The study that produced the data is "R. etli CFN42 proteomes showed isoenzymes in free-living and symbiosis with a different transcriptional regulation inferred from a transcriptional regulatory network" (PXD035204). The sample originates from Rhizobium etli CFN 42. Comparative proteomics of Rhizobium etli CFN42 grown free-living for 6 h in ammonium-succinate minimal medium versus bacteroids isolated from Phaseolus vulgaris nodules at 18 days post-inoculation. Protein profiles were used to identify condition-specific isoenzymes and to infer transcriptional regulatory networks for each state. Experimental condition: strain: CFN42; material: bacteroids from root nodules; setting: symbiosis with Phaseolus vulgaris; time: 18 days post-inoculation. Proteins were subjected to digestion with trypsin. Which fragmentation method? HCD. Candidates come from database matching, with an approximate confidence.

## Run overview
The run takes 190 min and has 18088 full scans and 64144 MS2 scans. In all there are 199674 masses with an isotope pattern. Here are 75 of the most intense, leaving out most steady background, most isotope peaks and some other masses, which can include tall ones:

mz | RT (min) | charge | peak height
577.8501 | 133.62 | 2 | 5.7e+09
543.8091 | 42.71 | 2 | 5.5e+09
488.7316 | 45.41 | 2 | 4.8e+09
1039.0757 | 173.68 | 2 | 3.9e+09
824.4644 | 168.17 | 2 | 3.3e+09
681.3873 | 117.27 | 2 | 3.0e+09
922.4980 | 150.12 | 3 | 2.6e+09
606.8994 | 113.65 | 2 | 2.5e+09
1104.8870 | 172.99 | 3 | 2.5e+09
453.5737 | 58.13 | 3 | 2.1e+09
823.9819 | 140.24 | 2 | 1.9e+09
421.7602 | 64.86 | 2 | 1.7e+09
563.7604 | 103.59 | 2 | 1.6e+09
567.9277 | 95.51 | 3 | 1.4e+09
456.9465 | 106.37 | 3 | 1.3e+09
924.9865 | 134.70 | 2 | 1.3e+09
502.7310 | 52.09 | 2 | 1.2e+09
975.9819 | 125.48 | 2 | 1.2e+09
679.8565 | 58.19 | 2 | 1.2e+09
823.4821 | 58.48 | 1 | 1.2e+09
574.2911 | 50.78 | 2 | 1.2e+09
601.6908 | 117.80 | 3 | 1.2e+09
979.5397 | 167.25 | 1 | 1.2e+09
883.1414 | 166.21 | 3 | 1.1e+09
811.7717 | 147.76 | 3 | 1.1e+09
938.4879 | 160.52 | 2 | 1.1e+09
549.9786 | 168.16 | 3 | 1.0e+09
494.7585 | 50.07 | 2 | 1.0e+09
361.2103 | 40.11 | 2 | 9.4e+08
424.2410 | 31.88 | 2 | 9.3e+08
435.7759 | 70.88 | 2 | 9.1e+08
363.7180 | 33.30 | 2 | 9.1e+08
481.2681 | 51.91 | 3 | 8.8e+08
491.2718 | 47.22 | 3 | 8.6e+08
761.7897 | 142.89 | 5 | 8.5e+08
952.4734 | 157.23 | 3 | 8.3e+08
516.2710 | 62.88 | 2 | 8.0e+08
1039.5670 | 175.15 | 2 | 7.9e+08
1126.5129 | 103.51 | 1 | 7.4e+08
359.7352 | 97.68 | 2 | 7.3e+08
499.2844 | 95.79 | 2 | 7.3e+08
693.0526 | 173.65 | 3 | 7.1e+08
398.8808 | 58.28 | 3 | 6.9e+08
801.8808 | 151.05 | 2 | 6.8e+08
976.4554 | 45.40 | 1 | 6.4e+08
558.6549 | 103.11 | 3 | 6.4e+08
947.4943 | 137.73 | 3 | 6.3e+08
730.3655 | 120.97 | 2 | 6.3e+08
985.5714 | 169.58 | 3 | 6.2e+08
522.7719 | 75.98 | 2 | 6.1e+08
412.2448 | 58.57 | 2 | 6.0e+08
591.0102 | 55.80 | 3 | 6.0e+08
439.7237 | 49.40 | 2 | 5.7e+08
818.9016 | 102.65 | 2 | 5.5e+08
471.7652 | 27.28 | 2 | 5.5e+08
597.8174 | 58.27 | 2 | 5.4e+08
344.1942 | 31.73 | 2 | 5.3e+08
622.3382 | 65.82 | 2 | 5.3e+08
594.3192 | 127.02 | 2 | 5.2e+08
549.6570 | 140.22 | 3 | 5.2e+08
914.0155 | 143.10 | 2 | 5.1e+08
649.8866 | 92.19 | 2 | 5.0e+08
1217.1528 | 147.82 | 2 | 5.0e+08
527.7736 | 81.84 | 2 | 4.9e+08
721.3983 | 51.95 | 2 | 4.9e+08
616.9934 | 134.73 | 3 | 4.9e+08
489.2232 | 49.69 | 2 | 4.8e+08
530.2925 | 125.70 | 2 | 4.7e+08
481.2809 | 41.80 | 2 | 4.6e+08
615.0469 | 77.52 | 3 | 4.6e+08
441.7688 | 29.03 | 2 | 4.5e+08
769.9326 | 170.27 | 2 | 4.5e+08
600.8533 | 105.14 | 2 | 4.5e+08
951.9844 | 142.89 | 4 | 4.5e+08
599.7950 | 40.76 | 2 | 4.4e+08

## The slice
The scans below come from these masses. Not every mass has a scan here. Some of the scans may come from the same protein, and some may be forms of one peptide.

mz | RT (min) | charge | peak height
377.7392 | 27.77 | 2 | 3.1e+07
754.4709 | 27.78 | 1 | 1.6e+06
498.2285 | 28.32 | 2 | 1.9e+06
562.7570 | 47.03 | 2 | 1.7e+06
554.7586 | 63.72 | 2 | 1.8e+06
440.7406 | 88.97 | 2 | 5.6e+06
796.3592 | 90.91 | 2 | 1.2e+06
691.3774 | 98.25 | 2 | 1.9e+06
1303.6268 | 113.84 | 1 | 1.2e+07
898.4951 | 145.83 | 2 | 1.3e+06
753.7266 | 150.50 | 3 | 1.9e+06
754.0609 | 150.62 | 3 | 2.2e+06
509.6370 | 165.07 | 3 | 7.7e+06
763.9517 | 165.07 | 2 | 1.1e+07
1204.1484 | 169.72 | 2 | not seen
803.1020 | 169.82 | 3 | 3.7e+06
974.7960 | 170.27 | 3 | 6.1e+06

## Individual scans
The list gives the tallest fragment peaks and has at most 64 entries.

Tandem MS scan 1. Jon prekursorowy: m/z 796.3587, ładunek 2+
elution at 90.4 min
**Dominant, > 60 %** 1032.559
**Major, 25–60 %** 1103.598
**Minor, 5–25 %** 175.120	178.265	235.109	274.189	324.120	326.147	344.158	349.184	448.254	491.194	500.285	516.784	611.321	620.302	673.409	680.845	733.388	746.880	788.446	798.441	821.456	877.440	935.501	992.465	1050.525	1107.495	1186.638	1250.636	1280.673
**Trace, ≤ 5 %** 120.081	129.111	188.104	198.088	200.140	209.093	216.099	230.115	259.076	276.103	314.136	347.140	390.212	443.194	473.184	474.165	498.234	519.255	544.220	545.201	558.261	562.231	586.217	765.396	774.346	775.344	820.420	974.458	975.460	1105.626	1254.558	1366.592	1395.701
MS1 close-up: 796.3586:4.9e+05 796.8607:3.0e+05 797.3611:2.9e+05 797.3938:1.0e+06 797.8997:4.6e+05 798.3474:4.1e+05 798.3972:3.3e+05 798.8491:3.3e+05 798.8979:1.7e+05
Interpreted peaks:
ion	m/z
y1 +R	175.120
y6	774.346
y8 +SI	974.458
a2	200.140
y8 iso1	975.460
Hits: {"NLNM(ox)ESIYEYGSR": 0.90}
From: Chitooligosaccharide deacetylase (RHE_CH03142, Q2K5H8)

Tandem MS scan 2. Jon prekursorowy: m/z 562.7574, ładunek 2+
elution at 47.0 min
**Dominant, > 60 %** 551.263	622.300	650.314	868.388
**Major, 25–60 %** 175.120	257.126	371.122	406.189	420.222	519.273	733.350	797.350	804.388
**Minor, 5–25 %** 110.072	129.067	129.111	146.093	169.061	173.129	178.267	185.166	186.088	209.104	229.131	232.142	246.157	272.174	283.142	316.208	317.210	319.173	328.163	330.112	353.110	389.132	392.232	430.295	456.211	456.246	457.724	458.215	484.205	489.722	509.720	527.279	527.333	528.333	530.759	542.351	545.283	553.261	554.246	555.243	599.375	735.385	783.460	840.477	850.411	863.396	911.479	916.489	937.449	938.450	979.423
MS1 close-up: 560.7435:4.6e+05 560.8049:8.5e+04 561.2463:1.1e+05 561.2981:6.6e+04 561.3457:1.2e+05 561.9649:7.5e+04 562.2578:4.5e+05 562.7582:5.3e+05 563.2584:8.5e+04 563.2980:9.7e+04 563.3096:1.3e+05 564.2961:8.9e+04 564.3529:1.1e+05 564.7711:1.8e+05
Interpreted peaks:
ion	m/z
y1 +R	175.120
y2 +A	246.157
y3 +C(cam)	406.189
y4 +L	519.273
y5 +M	650.314
y6 +M(ox)	797.350
y7 +A	868.388
b2 +AG	129.067
b3 +Q	257.126
b4 +A	328.163
y6-CH4SO	733.350
y7-CH4SO	804.388
y8-NH3	979.423
a3	229.131
precursor-CH4SO++	530.759
precursor-NH3++	554.246
Hits: {"AGQAM(ox)MLC(cam)AR": 0.98}
From: Methanol dehydrogenase regulator MoxR-like protein (RHE_CH03052, Q2K5R7)

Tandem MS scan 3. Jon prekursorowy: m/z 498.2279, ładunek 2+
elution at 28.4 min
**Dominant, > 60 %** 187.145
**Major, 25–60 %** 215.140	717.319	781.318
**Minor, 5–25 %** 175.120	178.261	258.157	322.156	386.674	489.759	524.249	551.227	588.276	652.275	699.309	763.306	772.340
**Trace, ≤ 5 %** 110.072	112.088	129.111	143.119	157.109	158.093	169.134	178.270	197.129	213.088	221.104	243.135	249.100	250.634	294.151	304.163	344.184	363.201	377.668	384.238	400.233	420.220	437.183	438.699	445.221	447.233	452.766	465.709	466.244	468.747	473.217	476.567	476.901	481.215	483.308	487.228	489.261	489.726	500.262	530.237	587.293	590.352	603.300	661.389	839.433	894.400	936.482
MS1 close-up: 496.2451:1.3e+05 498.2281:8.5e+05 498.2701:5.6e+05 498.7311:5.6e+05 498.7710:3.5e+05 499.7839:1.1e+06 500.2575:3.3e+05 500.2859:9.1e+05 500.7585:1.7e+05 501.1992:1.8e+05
Interpreted peaks:
ion	m/z
y1 +R	175.120
y2 +M(ox)	322.156
y3 +D	437.183
y4 +N	551.227
y5 +T	652.275
y6 +E	781.318
y7 +L	894.400
b2 +TL	215.140
b3 +E	344.184
y1-H2O	157.109
y1-NH3	158.093
y2-CH4SO	258.157
y4-CH4SO	487.228
y5-CH4SO	588.276
y6-CH4SO	717.319
y6-H2O	763.306
y7-H2O++	438.699
b2-H2O	197.129
a2	187.145
int LE	243.135
imm(R-NH3)	112.088
Hits: {"TLETNDM(ox)R": 0.99}
From: Chitooligosaccharide deacetylase (RHE_CH03142, Q2K5H8)

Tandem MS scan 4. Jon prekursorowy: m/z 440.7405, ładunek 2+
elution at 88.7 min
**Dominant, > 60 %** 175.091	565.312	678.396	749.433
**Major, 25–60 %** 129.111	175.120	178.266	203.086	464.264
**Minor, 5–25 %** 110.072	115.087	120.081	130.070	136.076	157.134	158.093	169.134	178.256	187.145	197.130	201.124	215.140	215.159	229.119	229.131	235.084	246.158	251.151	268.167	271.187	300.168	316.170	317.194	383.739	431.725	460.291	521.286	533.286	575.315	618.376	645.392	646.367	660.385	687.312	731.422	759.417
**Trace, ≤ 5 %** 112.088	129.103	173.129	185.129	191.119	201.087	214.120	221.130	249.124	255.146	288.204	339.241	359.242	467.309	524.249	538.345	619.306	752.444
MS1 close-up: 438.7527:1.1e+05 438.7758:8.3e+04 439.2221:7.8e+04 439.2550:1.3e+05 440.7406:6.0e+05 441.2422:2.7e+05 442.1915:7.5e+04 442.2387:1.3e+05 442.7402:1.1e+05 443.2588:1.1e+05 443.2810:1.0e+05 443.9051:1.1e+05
Interpreted peaks:
ion	m/z
y1 +R	175.120
y2 +A	246.158
y3 +A	317.194
y4 +F	464.264
y5 +T	565.312
y6 +L	678.396
y7 +A	749.433
b2 +MA	203.086
b3 +L	316.170
y1-NH3	158.093
y2-NH3	229.131
y3-NH3	300.168
y6-H2O	660.385
y7-H2O	731.422
a2	175.091
int AL-CO	157.134
int AL	185.129
int LT-CO	187.145
int LT-H2O	197.130
int LT	215.140
int TF-CO	221.130
int TF	249.124
imm(R-NH3)	112.088
imm(F)	120.081
Hits: {"MALTFAAR": 0.99}
From: Methanol dehydrogenase regulator MoxR-like protein (RHE_CH03052, Q2K5R7)

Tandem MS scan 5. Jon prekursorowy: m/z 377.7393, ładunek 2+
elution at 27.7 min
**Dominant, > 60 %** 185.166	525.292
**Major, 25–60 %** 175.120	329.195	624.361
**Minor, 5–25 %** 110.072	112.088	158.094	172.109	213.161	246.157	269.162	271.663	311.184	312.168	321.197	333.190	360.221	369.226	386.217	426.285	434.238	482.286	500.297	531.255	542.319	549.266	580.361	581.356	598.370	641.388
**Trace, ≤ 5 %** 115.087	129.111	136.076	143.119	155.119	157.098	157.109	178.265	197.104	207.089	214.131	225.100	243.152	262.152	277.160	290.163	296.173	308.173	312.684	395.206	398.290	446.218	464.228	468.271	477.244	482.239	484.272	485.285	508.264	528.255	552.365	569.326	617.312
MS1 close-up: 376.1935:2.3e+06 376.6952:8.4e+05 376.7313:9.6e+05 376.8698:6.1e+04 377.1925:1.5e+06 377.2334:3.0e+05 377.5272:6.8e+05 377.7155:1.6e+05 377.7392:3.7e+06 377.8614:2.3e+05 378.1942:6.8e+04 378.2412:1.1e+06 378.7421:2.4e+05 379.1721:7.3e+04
Interpreted peaks:
ion	m/z
y1 +R	175.120
y3 +PG	329.195
y4++ +R	243.152
y5 +G	542.319
y5++	271.663
y6 +V	641.388
y6++	321.197
b2 +LV	213.161
b4 +GR	426.285
b6 +PG	580.361
y1-H2O	157.109
y1-NH3	158.094
y2-H2O	214.131
y3-H2O	311.184
y3-NH3	312.168
y4-NH3	468.271
y5-NH3	525.292
y6-NH3	624.361
y6-NH3++	312.684
a2	185.166
a4	398.290
a6	552.365
precursor-NH3++	369.226
int VG	157.098
imm(R-NH3)	112.088
Hits: {"LVGRPGR": 0.99}
From: Chitooligosaccharide deacetylase (RHE_CH03142, Q2K5H8)
Probably co-isolated: AVHSSVDTSAR/3 at m/z 377.19, with y2 246.157, b3 308.173, y3 333.190, b4 395.206, y4 434.238, b5 482.239, y5 549.266

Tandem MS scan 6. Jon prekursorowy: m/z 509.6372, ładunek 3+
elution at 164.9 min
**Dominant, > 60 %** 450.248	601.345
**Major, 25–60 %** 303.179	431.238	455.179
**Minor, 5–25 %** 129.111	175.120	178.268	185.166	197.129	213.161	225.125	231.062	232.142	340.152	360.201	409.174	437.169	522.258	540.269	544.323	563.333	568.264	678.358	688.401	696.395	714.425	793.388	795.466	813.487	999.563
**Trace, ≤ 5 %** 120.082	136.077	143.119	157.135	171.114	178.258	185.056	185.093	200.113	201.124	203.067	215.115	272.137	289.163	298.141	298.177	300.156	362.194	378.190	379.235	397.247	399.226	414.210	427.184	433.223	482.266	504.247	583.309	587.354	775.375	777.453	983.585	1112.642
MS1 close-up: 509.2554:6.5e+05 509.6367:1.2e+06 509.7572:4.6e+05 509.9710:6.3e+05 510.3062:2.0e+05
Interpreted peaks:
ion	m/z
y1 +R	175.120
y2 +N	289.163
y3 +A	360.201
y4 +A	431.238
y5 +L	544.323
y6 +G	601.345
y7 +L	714.425
y10 +GEV	999.563
y11 +L	1112.642
b2 +LV	213.161
b10	983.585
y2-NH3	272.137
y4-NH3	414.210
b4-H2O	397.247
b7-H2O	696.395
b8-H2O	795.466
a2	185.166
int LGE	300.156
int LGEV	399.226
Hits: {"LVTTLGEVLGLAANR": 0.99}
From: Methanol dehydrogenase regulator MoxR-like protein (RHE_CH03052, Q2K5R7)

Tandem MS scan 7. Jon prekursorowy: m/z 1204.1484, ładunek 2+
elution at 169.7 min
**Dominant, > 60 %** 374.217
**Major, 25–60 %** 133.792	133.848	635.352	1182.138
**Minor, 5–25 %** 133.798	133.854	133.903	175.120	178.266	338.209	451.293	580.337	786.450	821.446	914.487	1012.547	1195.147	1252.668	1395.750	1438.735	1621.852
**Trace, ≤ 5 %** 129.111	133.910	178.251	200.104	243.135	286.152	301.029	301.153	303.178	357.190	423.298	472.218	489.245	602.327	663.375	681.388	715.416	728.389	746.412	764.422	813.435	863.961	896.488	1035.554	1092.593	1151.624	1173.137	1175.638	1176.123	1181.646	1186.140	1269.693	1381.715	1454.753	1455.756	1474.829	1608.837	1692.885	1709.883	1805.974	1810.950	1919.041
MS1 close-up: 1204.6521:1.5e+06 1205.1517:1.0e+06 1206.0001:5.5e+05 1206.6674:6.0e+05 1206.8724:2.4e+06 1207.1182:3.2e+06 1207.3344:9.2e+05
Interpreted peaks:
ion	m/z
y1 +R	175.120
y2 +Q	303.178
y3 +A	374.217
y4 +D	489.245
y5 +I	602.327
y6 +I	715.416
y7 +A	786.450
y9 +PE	1012.547
y11 +TR	1269.693
y11++	635.352
y13 +GE	1455.756
y13++	728.389
y15++ +GL	813.435
y16++ +T	863.961
y17++ +T	914.487
y19++ +LE	1035.554
b3 +(pyro)-QIL	338.209
b4 +L	451.293
b5 +E	580.337
b6 +T	681.388
b13	1395.750
b15 +PE	1621.852
b16 +A	1692.885
b17 +I	1805.974
b18 +I	1919.041
y2-NH3	286.152
y3-NH3	357.190
y4-NH3	472.218
y10-NH3	1151.624
y11-NH3	1252.668
y12-NH3	1381.715
y13-NH3	1438.735
y15-NH3	1608.837
y16-NH3	1709.883
y17-NH3	1810.950
b6-H2O	663.375
b7-H2O	764.422
b8-H2O	821.446
a4	423.298
precursor-H2O++	1195.147
int AQ	200.104
int LE	243.135
Hits: {"(pyro)-QILLETTGLGETRPEAIIDAQR": 0.99}
From: Methanol dehydrogenase regulator MoxR-like protein (RHE_CH03052, Q2K5R7)

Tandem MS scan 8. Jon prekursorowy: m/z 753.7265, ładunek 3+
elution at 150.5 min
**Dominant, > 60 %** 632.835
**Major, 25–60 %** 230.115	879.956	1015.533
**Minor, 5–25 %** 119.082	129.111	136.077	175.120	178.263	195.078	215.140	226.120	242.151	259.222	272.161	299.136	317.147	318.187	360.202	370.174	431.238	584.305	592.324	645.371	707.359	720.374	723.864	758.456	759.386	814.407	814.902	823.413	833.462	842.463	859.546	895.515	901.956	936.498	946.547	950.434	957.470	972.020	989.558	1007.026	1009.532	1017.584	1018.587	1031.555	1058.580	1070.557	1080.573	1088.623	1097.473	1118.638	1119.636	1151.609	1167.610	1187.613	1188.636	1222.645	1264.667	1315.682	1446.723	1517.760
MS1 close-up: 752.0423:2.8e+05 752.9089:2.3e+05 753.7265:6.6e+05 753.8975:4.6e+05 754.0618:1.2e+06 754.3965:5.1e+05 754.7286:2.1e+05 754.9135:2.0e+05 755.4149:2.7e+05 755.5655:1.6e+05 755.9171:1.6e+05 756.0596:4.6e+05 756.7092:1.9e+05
Interpreted peaks:
ion	m/z
y1 +R	175.120
y3 +GQ	360.202
y4 +A	431.238
y6 +TI	645.371
y7 +I	758.456
y8 +H	895.515
y9 +Y	1058.580
y10 +E	1187.613
y11 +Q	1315.682
y12 +M	1446.723
y12++	723.864
y13 +A	1517.760
y13++	759.386
y14++ +Q	823.413
y15++ +L	879.956
y16++ +L	936.498
y17++ +A	972.020
y18++ +S	1015.533
b2 +TQ	230.115
b3 +S	317.147
y14-H2O++	814.407
y14-NH3++	814.902
y18-NH3++	1007.026
y19-H2O++	1070.557
b3-H2O	299.136
b4-H2O	370.174
int IT	215.140
int LQ	242.151
int SAL	272.161
imm(Y)	136.077
Hits: {"TQSALLQAMQEYHITIAGQR": 0.99}
From: Methanol dehydrogenase regulator MoxR-like protein (RHE_CH03052, Q2K5R7)

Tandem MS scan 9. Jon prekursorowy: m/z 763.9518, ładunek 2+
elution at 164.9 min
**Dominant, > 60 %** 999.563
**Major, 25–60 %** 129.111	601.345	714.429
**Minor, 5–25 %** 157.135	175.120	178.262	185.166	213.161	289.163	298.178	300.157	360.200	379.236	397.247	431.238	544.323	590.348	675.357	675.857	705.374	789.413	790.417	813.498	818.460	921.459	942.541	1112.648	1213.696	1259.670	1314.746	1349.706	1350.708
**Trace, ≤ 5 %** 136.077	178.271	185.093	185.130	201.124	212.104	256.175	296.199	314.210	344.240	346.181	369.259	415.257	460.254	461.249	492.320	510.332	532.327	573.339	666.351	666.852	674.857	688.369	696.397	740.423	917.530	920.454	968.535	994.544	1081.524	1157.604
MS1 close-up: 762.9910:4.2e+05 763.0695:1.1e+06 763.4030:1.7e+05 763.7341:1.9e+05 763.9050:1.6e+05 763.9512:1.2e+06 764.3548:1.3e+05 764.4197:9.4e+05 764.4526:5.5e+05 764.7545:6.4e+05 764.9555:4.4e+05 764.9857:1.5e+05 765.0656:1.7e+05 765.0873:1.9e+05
The same neutral mass as scan 6, in a different charge state and at about the same time. The peaks in common include scan 6's y2, y3, y4, y5, y6, y7, y10 and y11.
Interpreted peaks:
ion	m/z
y1 +R	175.120
y2 +N	289.163
y3 +A	360.200
y4 +A	431.238
y5 +L	544.323
y6 +G	601.345
y7 +L	714.429
y8 +V	813.498
y9 +E	942.541
y10 +G	999.563
y11 +L	1112.648
y12 +T	1213.696
y13 +T	1314.746
b2 +LV	213.161
b3 +T	314.210
b4 +T	415.257
b3-H2O	296.199
b4-H2O	397.247
b5-H2O	510.332
b7-H2O	696.397
a2	185.166
int LA-CO	157.135
int LA	185.130
int VT	201.124
int LGE	300.157
Hits: {"LVTTLGEVLGLAANR": 0.99}
From: Methanol dehydrogenase regulator MoxR-like protein (RHE_CH03052, Q2K5R7)

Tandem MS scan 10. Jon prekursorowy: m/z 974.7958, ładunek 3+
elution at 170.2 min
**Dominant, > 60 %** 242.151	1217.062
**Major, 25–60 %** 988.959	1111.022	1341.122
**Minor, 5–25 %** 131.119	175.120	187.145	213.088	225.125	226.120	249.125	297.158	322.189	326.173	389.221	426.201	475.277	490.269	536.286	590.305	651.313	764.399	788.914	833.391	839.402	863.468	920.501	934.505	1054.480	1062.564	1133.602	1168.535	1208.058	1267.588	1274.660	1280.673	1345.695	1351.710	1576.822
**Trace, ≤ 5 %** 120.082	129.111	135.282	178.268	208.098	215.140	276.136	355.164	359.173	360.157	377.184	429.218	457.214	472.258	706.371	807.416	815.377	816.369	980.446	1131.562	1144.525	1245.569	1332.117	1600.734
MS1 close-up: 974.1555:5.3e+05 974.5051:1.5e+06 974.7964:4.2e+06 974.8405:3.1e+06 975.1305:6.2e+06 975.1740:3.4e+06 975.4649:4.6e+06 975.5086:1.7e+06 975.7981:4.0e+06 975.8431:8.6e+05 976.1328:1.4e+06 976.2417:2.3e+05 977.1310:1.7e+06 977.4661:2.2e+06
Interpreted peaks:
ion	m/z
y1 +R	175.120
y4 +SGR	475.277
y5 +D	590.305
y7 +QD	833.391
y15++	839.402
y18++ +PSD	988.959
y19++ +M	1054.480
y20++ +L	1111.022
y21++ +D	1168.535
y22++ +P	1217.062
y23++ +T	1267.588
y24++ +F	1341.122
b2 +IQ	242.151
b3 +F	389.221
b4 +T	490.269
y7-H2O	815.377
y7-NH3	816.369
y18-NH3++	980.446
y22-H2O++	1208.058
y24-H2O++	1332.117
b2-NH3	225.125
b4-H2O	472.258
int PD	213.088
int FT	249.125
int QF	276.136
int PDL	326.173
int QFT-H2O	359.173
int QFT	377.184
int LMPS	429.218
int PDLM	457.214
imm(F)	120.082
Hits: {"IQFTPDLMPSDILGSEVMDQDDSGRR": 0.90}
From: Methanol dehydrogenase regulator MoxR-like protein (RHE_CH03052, Q2K5R7)

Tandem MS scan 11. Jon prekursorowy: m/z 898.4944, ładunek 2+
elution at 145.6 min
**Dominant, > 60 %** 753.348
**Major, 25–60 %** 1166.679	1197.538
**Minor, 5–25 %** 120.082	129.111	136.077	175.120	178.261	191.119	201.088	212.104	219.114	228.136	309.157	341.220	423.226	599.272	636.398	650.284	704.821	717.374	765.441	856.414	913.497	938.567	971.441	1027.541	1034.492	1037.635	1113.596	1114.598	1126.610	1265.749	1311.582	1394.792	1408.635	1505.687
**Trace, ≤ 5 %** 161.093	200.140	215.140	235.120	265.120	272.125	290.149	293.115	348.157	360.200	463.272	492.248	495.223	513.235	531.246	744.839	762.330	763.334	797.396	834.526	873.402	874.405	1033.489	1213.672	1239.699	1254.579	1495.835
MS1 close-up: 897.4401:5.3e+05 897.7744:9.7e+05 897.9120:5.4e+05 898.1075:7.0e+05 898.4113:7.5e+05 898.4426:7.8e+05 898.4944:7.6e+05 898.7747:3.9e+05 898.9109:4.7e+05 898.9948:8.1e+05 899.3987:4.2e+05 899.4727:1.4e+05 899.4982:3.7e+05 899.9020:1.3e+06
Interpreted peaks:
ion	m/z
y1 +R	175.120
y6	717.374
y8 +PV	913.497
y9 +N	1027.541
y10 +V	1126.610
y11 +L	1239.699
b2 +TL	215.140
Hits: {"TLVDGALVNPVPVSVC(cam)R": 0.90}
From: Phosphoesterase protein (RHE_CH02203, Q2K852)
Probably co-isolated: YEPPNPEDWYFGQR/2 at m/z 899.40, with b2 293.115, y3 360.200, y6 856.414, y7 971.441, y9 1197.538, y10 1311.582, y11 1408.635, y12 1505.687

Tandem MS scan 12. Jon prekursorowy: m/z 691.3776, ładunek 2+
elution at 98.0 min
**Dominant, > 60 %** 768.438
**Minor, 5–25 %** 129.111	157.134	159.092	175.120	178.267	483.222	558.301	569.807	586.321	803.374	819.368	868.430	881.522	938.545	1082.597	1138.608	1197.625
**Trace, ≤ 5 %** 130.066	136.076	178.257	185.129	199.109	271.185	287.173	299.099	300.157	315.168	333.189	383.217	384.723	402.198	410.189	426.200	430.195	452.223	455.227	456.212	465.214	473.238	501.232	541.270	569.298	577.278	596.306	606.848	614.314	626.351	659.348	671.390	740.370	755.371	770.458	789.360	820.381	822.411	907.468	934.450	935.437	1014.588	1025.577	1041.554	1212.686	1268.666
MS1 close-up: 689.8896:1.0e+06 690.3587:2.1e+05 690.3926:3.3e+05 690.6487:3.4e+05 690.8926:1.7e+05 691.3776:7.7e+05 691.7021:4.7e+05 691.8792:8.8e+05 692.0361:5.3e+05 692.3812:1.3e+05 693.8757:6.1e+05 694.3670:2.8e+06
Interpreted peaks:
ion	m/z
y1 +R	175.120
y3 +GT	333.189
y5 +PQ	558.301
y6 +L	671.390
y7 +P	768.438
y7++	384.723
y8 +L	881.522
y9 +G	938.545
y10 +S	1025.577
y11 +G	1082.597
y12 +D	1197.625
y13 +A	1268.666
b2 +LA	185.129
b3 +D	300.157
b6 +GSG	501.232
b7 +L	614.314
y5-NH3	541.270
b5-H2O	426.200
b6-H2O	483.222
b7-H2O	596.306
a2	157.134
a6	473.238
a7	586.321
int GSGL	315.168
Hits: {"LADGSGLPLPQGTR": 0.99}
From: Probable sugar ABC transporter, ATP-binding protein (RHE_PE00180, Q2K0H3)

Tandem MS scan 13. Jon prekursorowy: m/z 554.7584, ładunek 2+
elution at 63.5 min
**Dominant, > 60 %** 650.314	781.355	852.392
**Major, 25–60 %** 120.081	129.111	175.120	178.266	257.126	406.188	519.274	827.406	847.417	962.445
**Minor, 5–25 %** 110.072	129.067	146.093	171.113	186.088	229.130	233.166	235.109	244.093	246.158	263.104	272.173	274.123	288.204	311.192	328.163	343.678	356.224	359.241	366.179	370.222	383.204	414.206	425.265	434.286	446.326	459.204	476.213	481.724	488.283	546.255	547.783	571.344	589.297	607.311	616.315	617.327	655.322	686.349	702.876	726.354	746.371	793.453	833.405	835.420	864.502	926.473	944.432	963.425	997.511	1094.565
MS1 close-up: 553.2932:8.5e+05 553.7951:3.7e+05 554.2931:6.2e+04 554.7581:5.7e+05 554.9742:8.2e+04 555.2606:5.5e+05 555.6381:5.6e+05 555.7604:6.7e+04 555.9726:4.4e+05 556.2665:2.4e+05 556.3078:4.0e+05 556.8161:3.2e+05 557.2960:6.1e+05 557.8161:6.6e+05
Relative to scan 2, the neutral mass is about 16.00 Da lighter. Recurring here: that scan's b2, b3, b4, y1, y2, y3, y4 and y5. Moved by the same mass: that scan's y6 to 781.355, y7 to 852.392.
Interpreted peaks:
ion	m/z
y1 +R	175.120
y2 +A	246.158
y3 +C(cam)	406.188
y4 +L	519.274
y5 +M	650.314
y6 +M	781.355
y7 +A	852.392
b2 +AG	129.067
b3 +Q	257.126
b4 +A	328.163
b5 +M	459.204
y8-NH3	963.425
a3	229.130
int GQ	186.088
int LC(cam)	274.123
Hits: {"AGQAMMLC(cam)AR": 0.99}
From: Methanol dehydrogenase regulator MoxR-like protein (RHE_CH03052, Q2K5R7)

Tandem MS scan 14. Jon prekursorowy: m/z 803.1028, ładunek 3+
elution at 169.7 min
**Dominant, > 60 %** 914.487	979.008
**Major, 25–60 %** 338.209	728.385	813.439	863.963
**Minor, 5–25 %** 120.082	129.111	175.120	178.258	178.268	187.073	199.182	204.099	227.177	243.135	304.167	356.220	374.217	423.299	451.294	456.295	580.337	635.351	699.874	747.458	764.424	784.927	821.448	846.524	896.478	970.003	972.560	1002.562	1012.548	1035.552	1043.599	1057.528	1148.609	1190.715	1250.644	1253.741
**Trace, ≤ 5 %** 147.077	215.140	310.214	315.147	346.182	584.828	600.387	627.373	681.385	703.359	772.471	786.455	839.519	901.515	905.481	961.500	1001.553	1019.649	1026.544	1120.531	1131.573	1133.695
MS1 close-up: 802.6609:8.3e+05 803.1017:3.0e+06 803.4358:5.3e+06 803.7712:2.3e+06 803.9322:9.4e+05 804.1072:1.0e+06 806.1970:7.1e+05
Same neutral mass as scan 7, in a different charge state and at about the same time. Recurring here: that scan's y7, y9, y11++, y13++, y15++, y16++, y17++ and y19++.
Interpreted peaks:
ion	m/z
y1 +R	175.120
y3 +AQ	374.217
y7	786.455
y9 +PE	1012.548
y10++ +R	584.828
y11++ +T	635.351
y12++ +E	699.874
y13++ +G	728.385
y14++ +L	784.927
y15++ +G	813.439
y16++ +T	863.963
y17++ +T	914.487
y18++ +E	979.008
y19++ +L	1035.552
b3 +(pyro)-QIL	338.209
b4 +L	451.294
b5 +E	580.337
b6 +T	681.385
y17-H2O++	905.481
y18-H2O++	970.003
y19-H2O++	1026.544
b7-H2O	764.424
b8-H2O	821.448
a3	310.214
a4	423.299
int GE	187.073
int IL-CO	199.182
int LE-CO	215.140
int IL	227.177
int LE	243.135
int LLE	356.220
Hits: {"(pyro)-QILLETTGLGETRPEAIIDAQR": 0.99}
From: Methanol dehydrogenase regulator MoxR-like protein (RHE_CH03052, Q2K5R7)

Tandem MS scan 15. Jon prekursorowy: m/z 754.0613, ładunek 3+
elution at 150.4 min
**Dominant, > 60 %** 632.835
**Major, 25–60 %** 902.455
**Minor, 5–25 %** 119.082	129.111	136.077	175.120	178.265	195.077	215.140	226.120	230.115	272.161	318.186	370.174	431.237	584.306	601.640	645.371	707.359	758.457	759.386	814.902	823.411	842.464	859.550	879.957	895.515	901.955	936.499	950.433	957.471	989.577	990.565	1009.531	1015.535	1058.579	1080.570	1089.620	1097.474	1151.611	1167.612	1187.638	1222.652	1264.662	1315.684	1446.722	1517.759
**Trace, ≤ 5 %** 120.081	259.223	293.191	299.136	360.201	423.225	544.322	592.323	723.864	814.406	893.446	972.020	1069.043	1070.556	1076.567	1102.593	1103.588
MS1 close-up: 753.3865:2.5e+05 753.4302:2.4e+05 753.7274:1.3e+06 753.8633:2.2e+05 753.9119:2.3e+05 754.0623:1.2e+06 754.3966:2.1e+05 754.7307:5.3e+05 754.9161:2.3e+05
Interpreted peaks:
ion	m/z
y1 +R	175.120
y3 +GQ	360.201
y4 +A	431.237
y5 +I	544.322
y6 +T	645.371
y7 +I	758.457
y8 +H	895.515
y9 +Y	1058.579
y11 +QE	1315.684
y12 +M	1446.722
y12++	723.864
y13 +A	1517.759
y13++	759.386
y14++ +Q	823.411
y15++ +L	879.957
y16++ +L	936.499
y17++ +A	972.020
y18++ +S	1015.535
b2 +TQ	230.115
y14-H2O++	814.406
y14-NH3++	814.902
y19-H2O++	1070.556
b3-H2O	299.136
b4-H2O	370.174
int SAL	272.161
imm(Y)	136.077
Hits: {"TQSALLQAMQEYHITIAGQR picked at isotope +1": 0.99}
From: Methanol dehydrogenase regulator MoxR-like protein (RHE_CH03052, Q2K5R7)

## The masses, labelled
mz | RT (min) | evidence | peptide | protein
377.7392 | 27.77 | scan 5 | LVGRPGR | Chitooligosaccharide deacetylase (Q2K5H8)
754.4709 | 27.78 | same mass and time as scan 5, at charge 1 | LVGRPGR | Chitooligosaccharide deacetylase (Q2K5H8)
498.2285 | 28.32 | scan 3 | TLETNDM(ox)R | Chitooligosaccharide deacetylase (Q2K5H8)
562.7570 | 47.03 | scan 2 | AGQAM(ox)MLC(cam)AR | Methanol dehydrogenase regulator MoxR-like protein (Q2K5R7)
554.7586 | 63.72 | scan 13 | AGQAMMLC(cam)AR | Methanol dehydrogenase regulator MoxR-like protein (Q2K5R7)
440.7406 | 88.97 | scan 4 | MALTFAAR | Methanol dehydrogenase regulator MoxR-like protein (Q2K5R7)
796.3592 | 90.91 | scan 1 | NLNM(ox)ESIYEYGSR | Chitooligosaccharide deacetylase (Q2K5H8)
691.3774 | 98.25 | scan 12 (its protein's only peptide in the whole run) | LADGSGLPLPQGTR | Probable sugar ABC transporter, ATP-binding protein (Q2K0H3) (rests on one peptide)
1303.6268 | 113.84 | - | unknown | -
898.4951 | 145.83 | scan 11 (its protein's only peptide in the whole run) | TLVDGALVNPVPVSVC(cam)R | Phosphoesterase protein (Q2K852) (rests on one peptide)
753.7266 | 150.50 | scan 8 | TQSALLQAMQEYHITIAGQR | Methanol dehydrogenase regulator MoxR-like protein (Q2K5R7)
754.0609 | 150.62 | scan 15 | TQSALLQAMQEYHITIAGQR picked at isotope +1 | Methanol dehydrogenase regulator MoxR-like protein (Q2K5R7)
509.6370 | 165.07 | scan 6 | LVTTLGEVLGLAANR | Methanol dehydrogenase regulator MoxR-like protein (Q2K5R7)
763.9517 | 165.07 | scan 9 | LVTTLGEVLGLAANR | Methanol dehydrogenase regulator MoxR-like protein (Q2K5R7)
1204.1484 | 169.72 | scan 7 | (pyro)-QILLETTGLGETRPEAIIDAQR | Methanol dehydrogenase regulator MoxR-like protein (Q2K5R7)
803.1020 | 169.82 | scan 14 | (pyro)-QILLETTGLGETRPEAIIDAQR | Methanol dehydrogenase regulator MoxR-like protein (Q2K5R7)
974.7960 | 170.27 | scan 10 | IQFTPDLMPSDILGSEVMDQDDSGRR | Methanol dehydrogenase regulator MoxR-like protein (Q2K5R7)

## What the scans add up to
- Scans 1, 3 and 5: 3 peptides of Chitooligosaccharide deacetylase (RHE_CH03142, Q2K5H8). These scans cover residues 69-81, 212-219 and 263-269 of its 307 residues.
- Scans 2, 4, 6, 7, 8, 9, 10, 13, 14 and 15: 6 peptides of Methanol dehydrogenase regulator MoxR-like protein (RHE_CH03052, Q2K5R7). These scans cover residues 68-108, 134-153, 201-222, 271-280 and 308-315 of its 334 residues.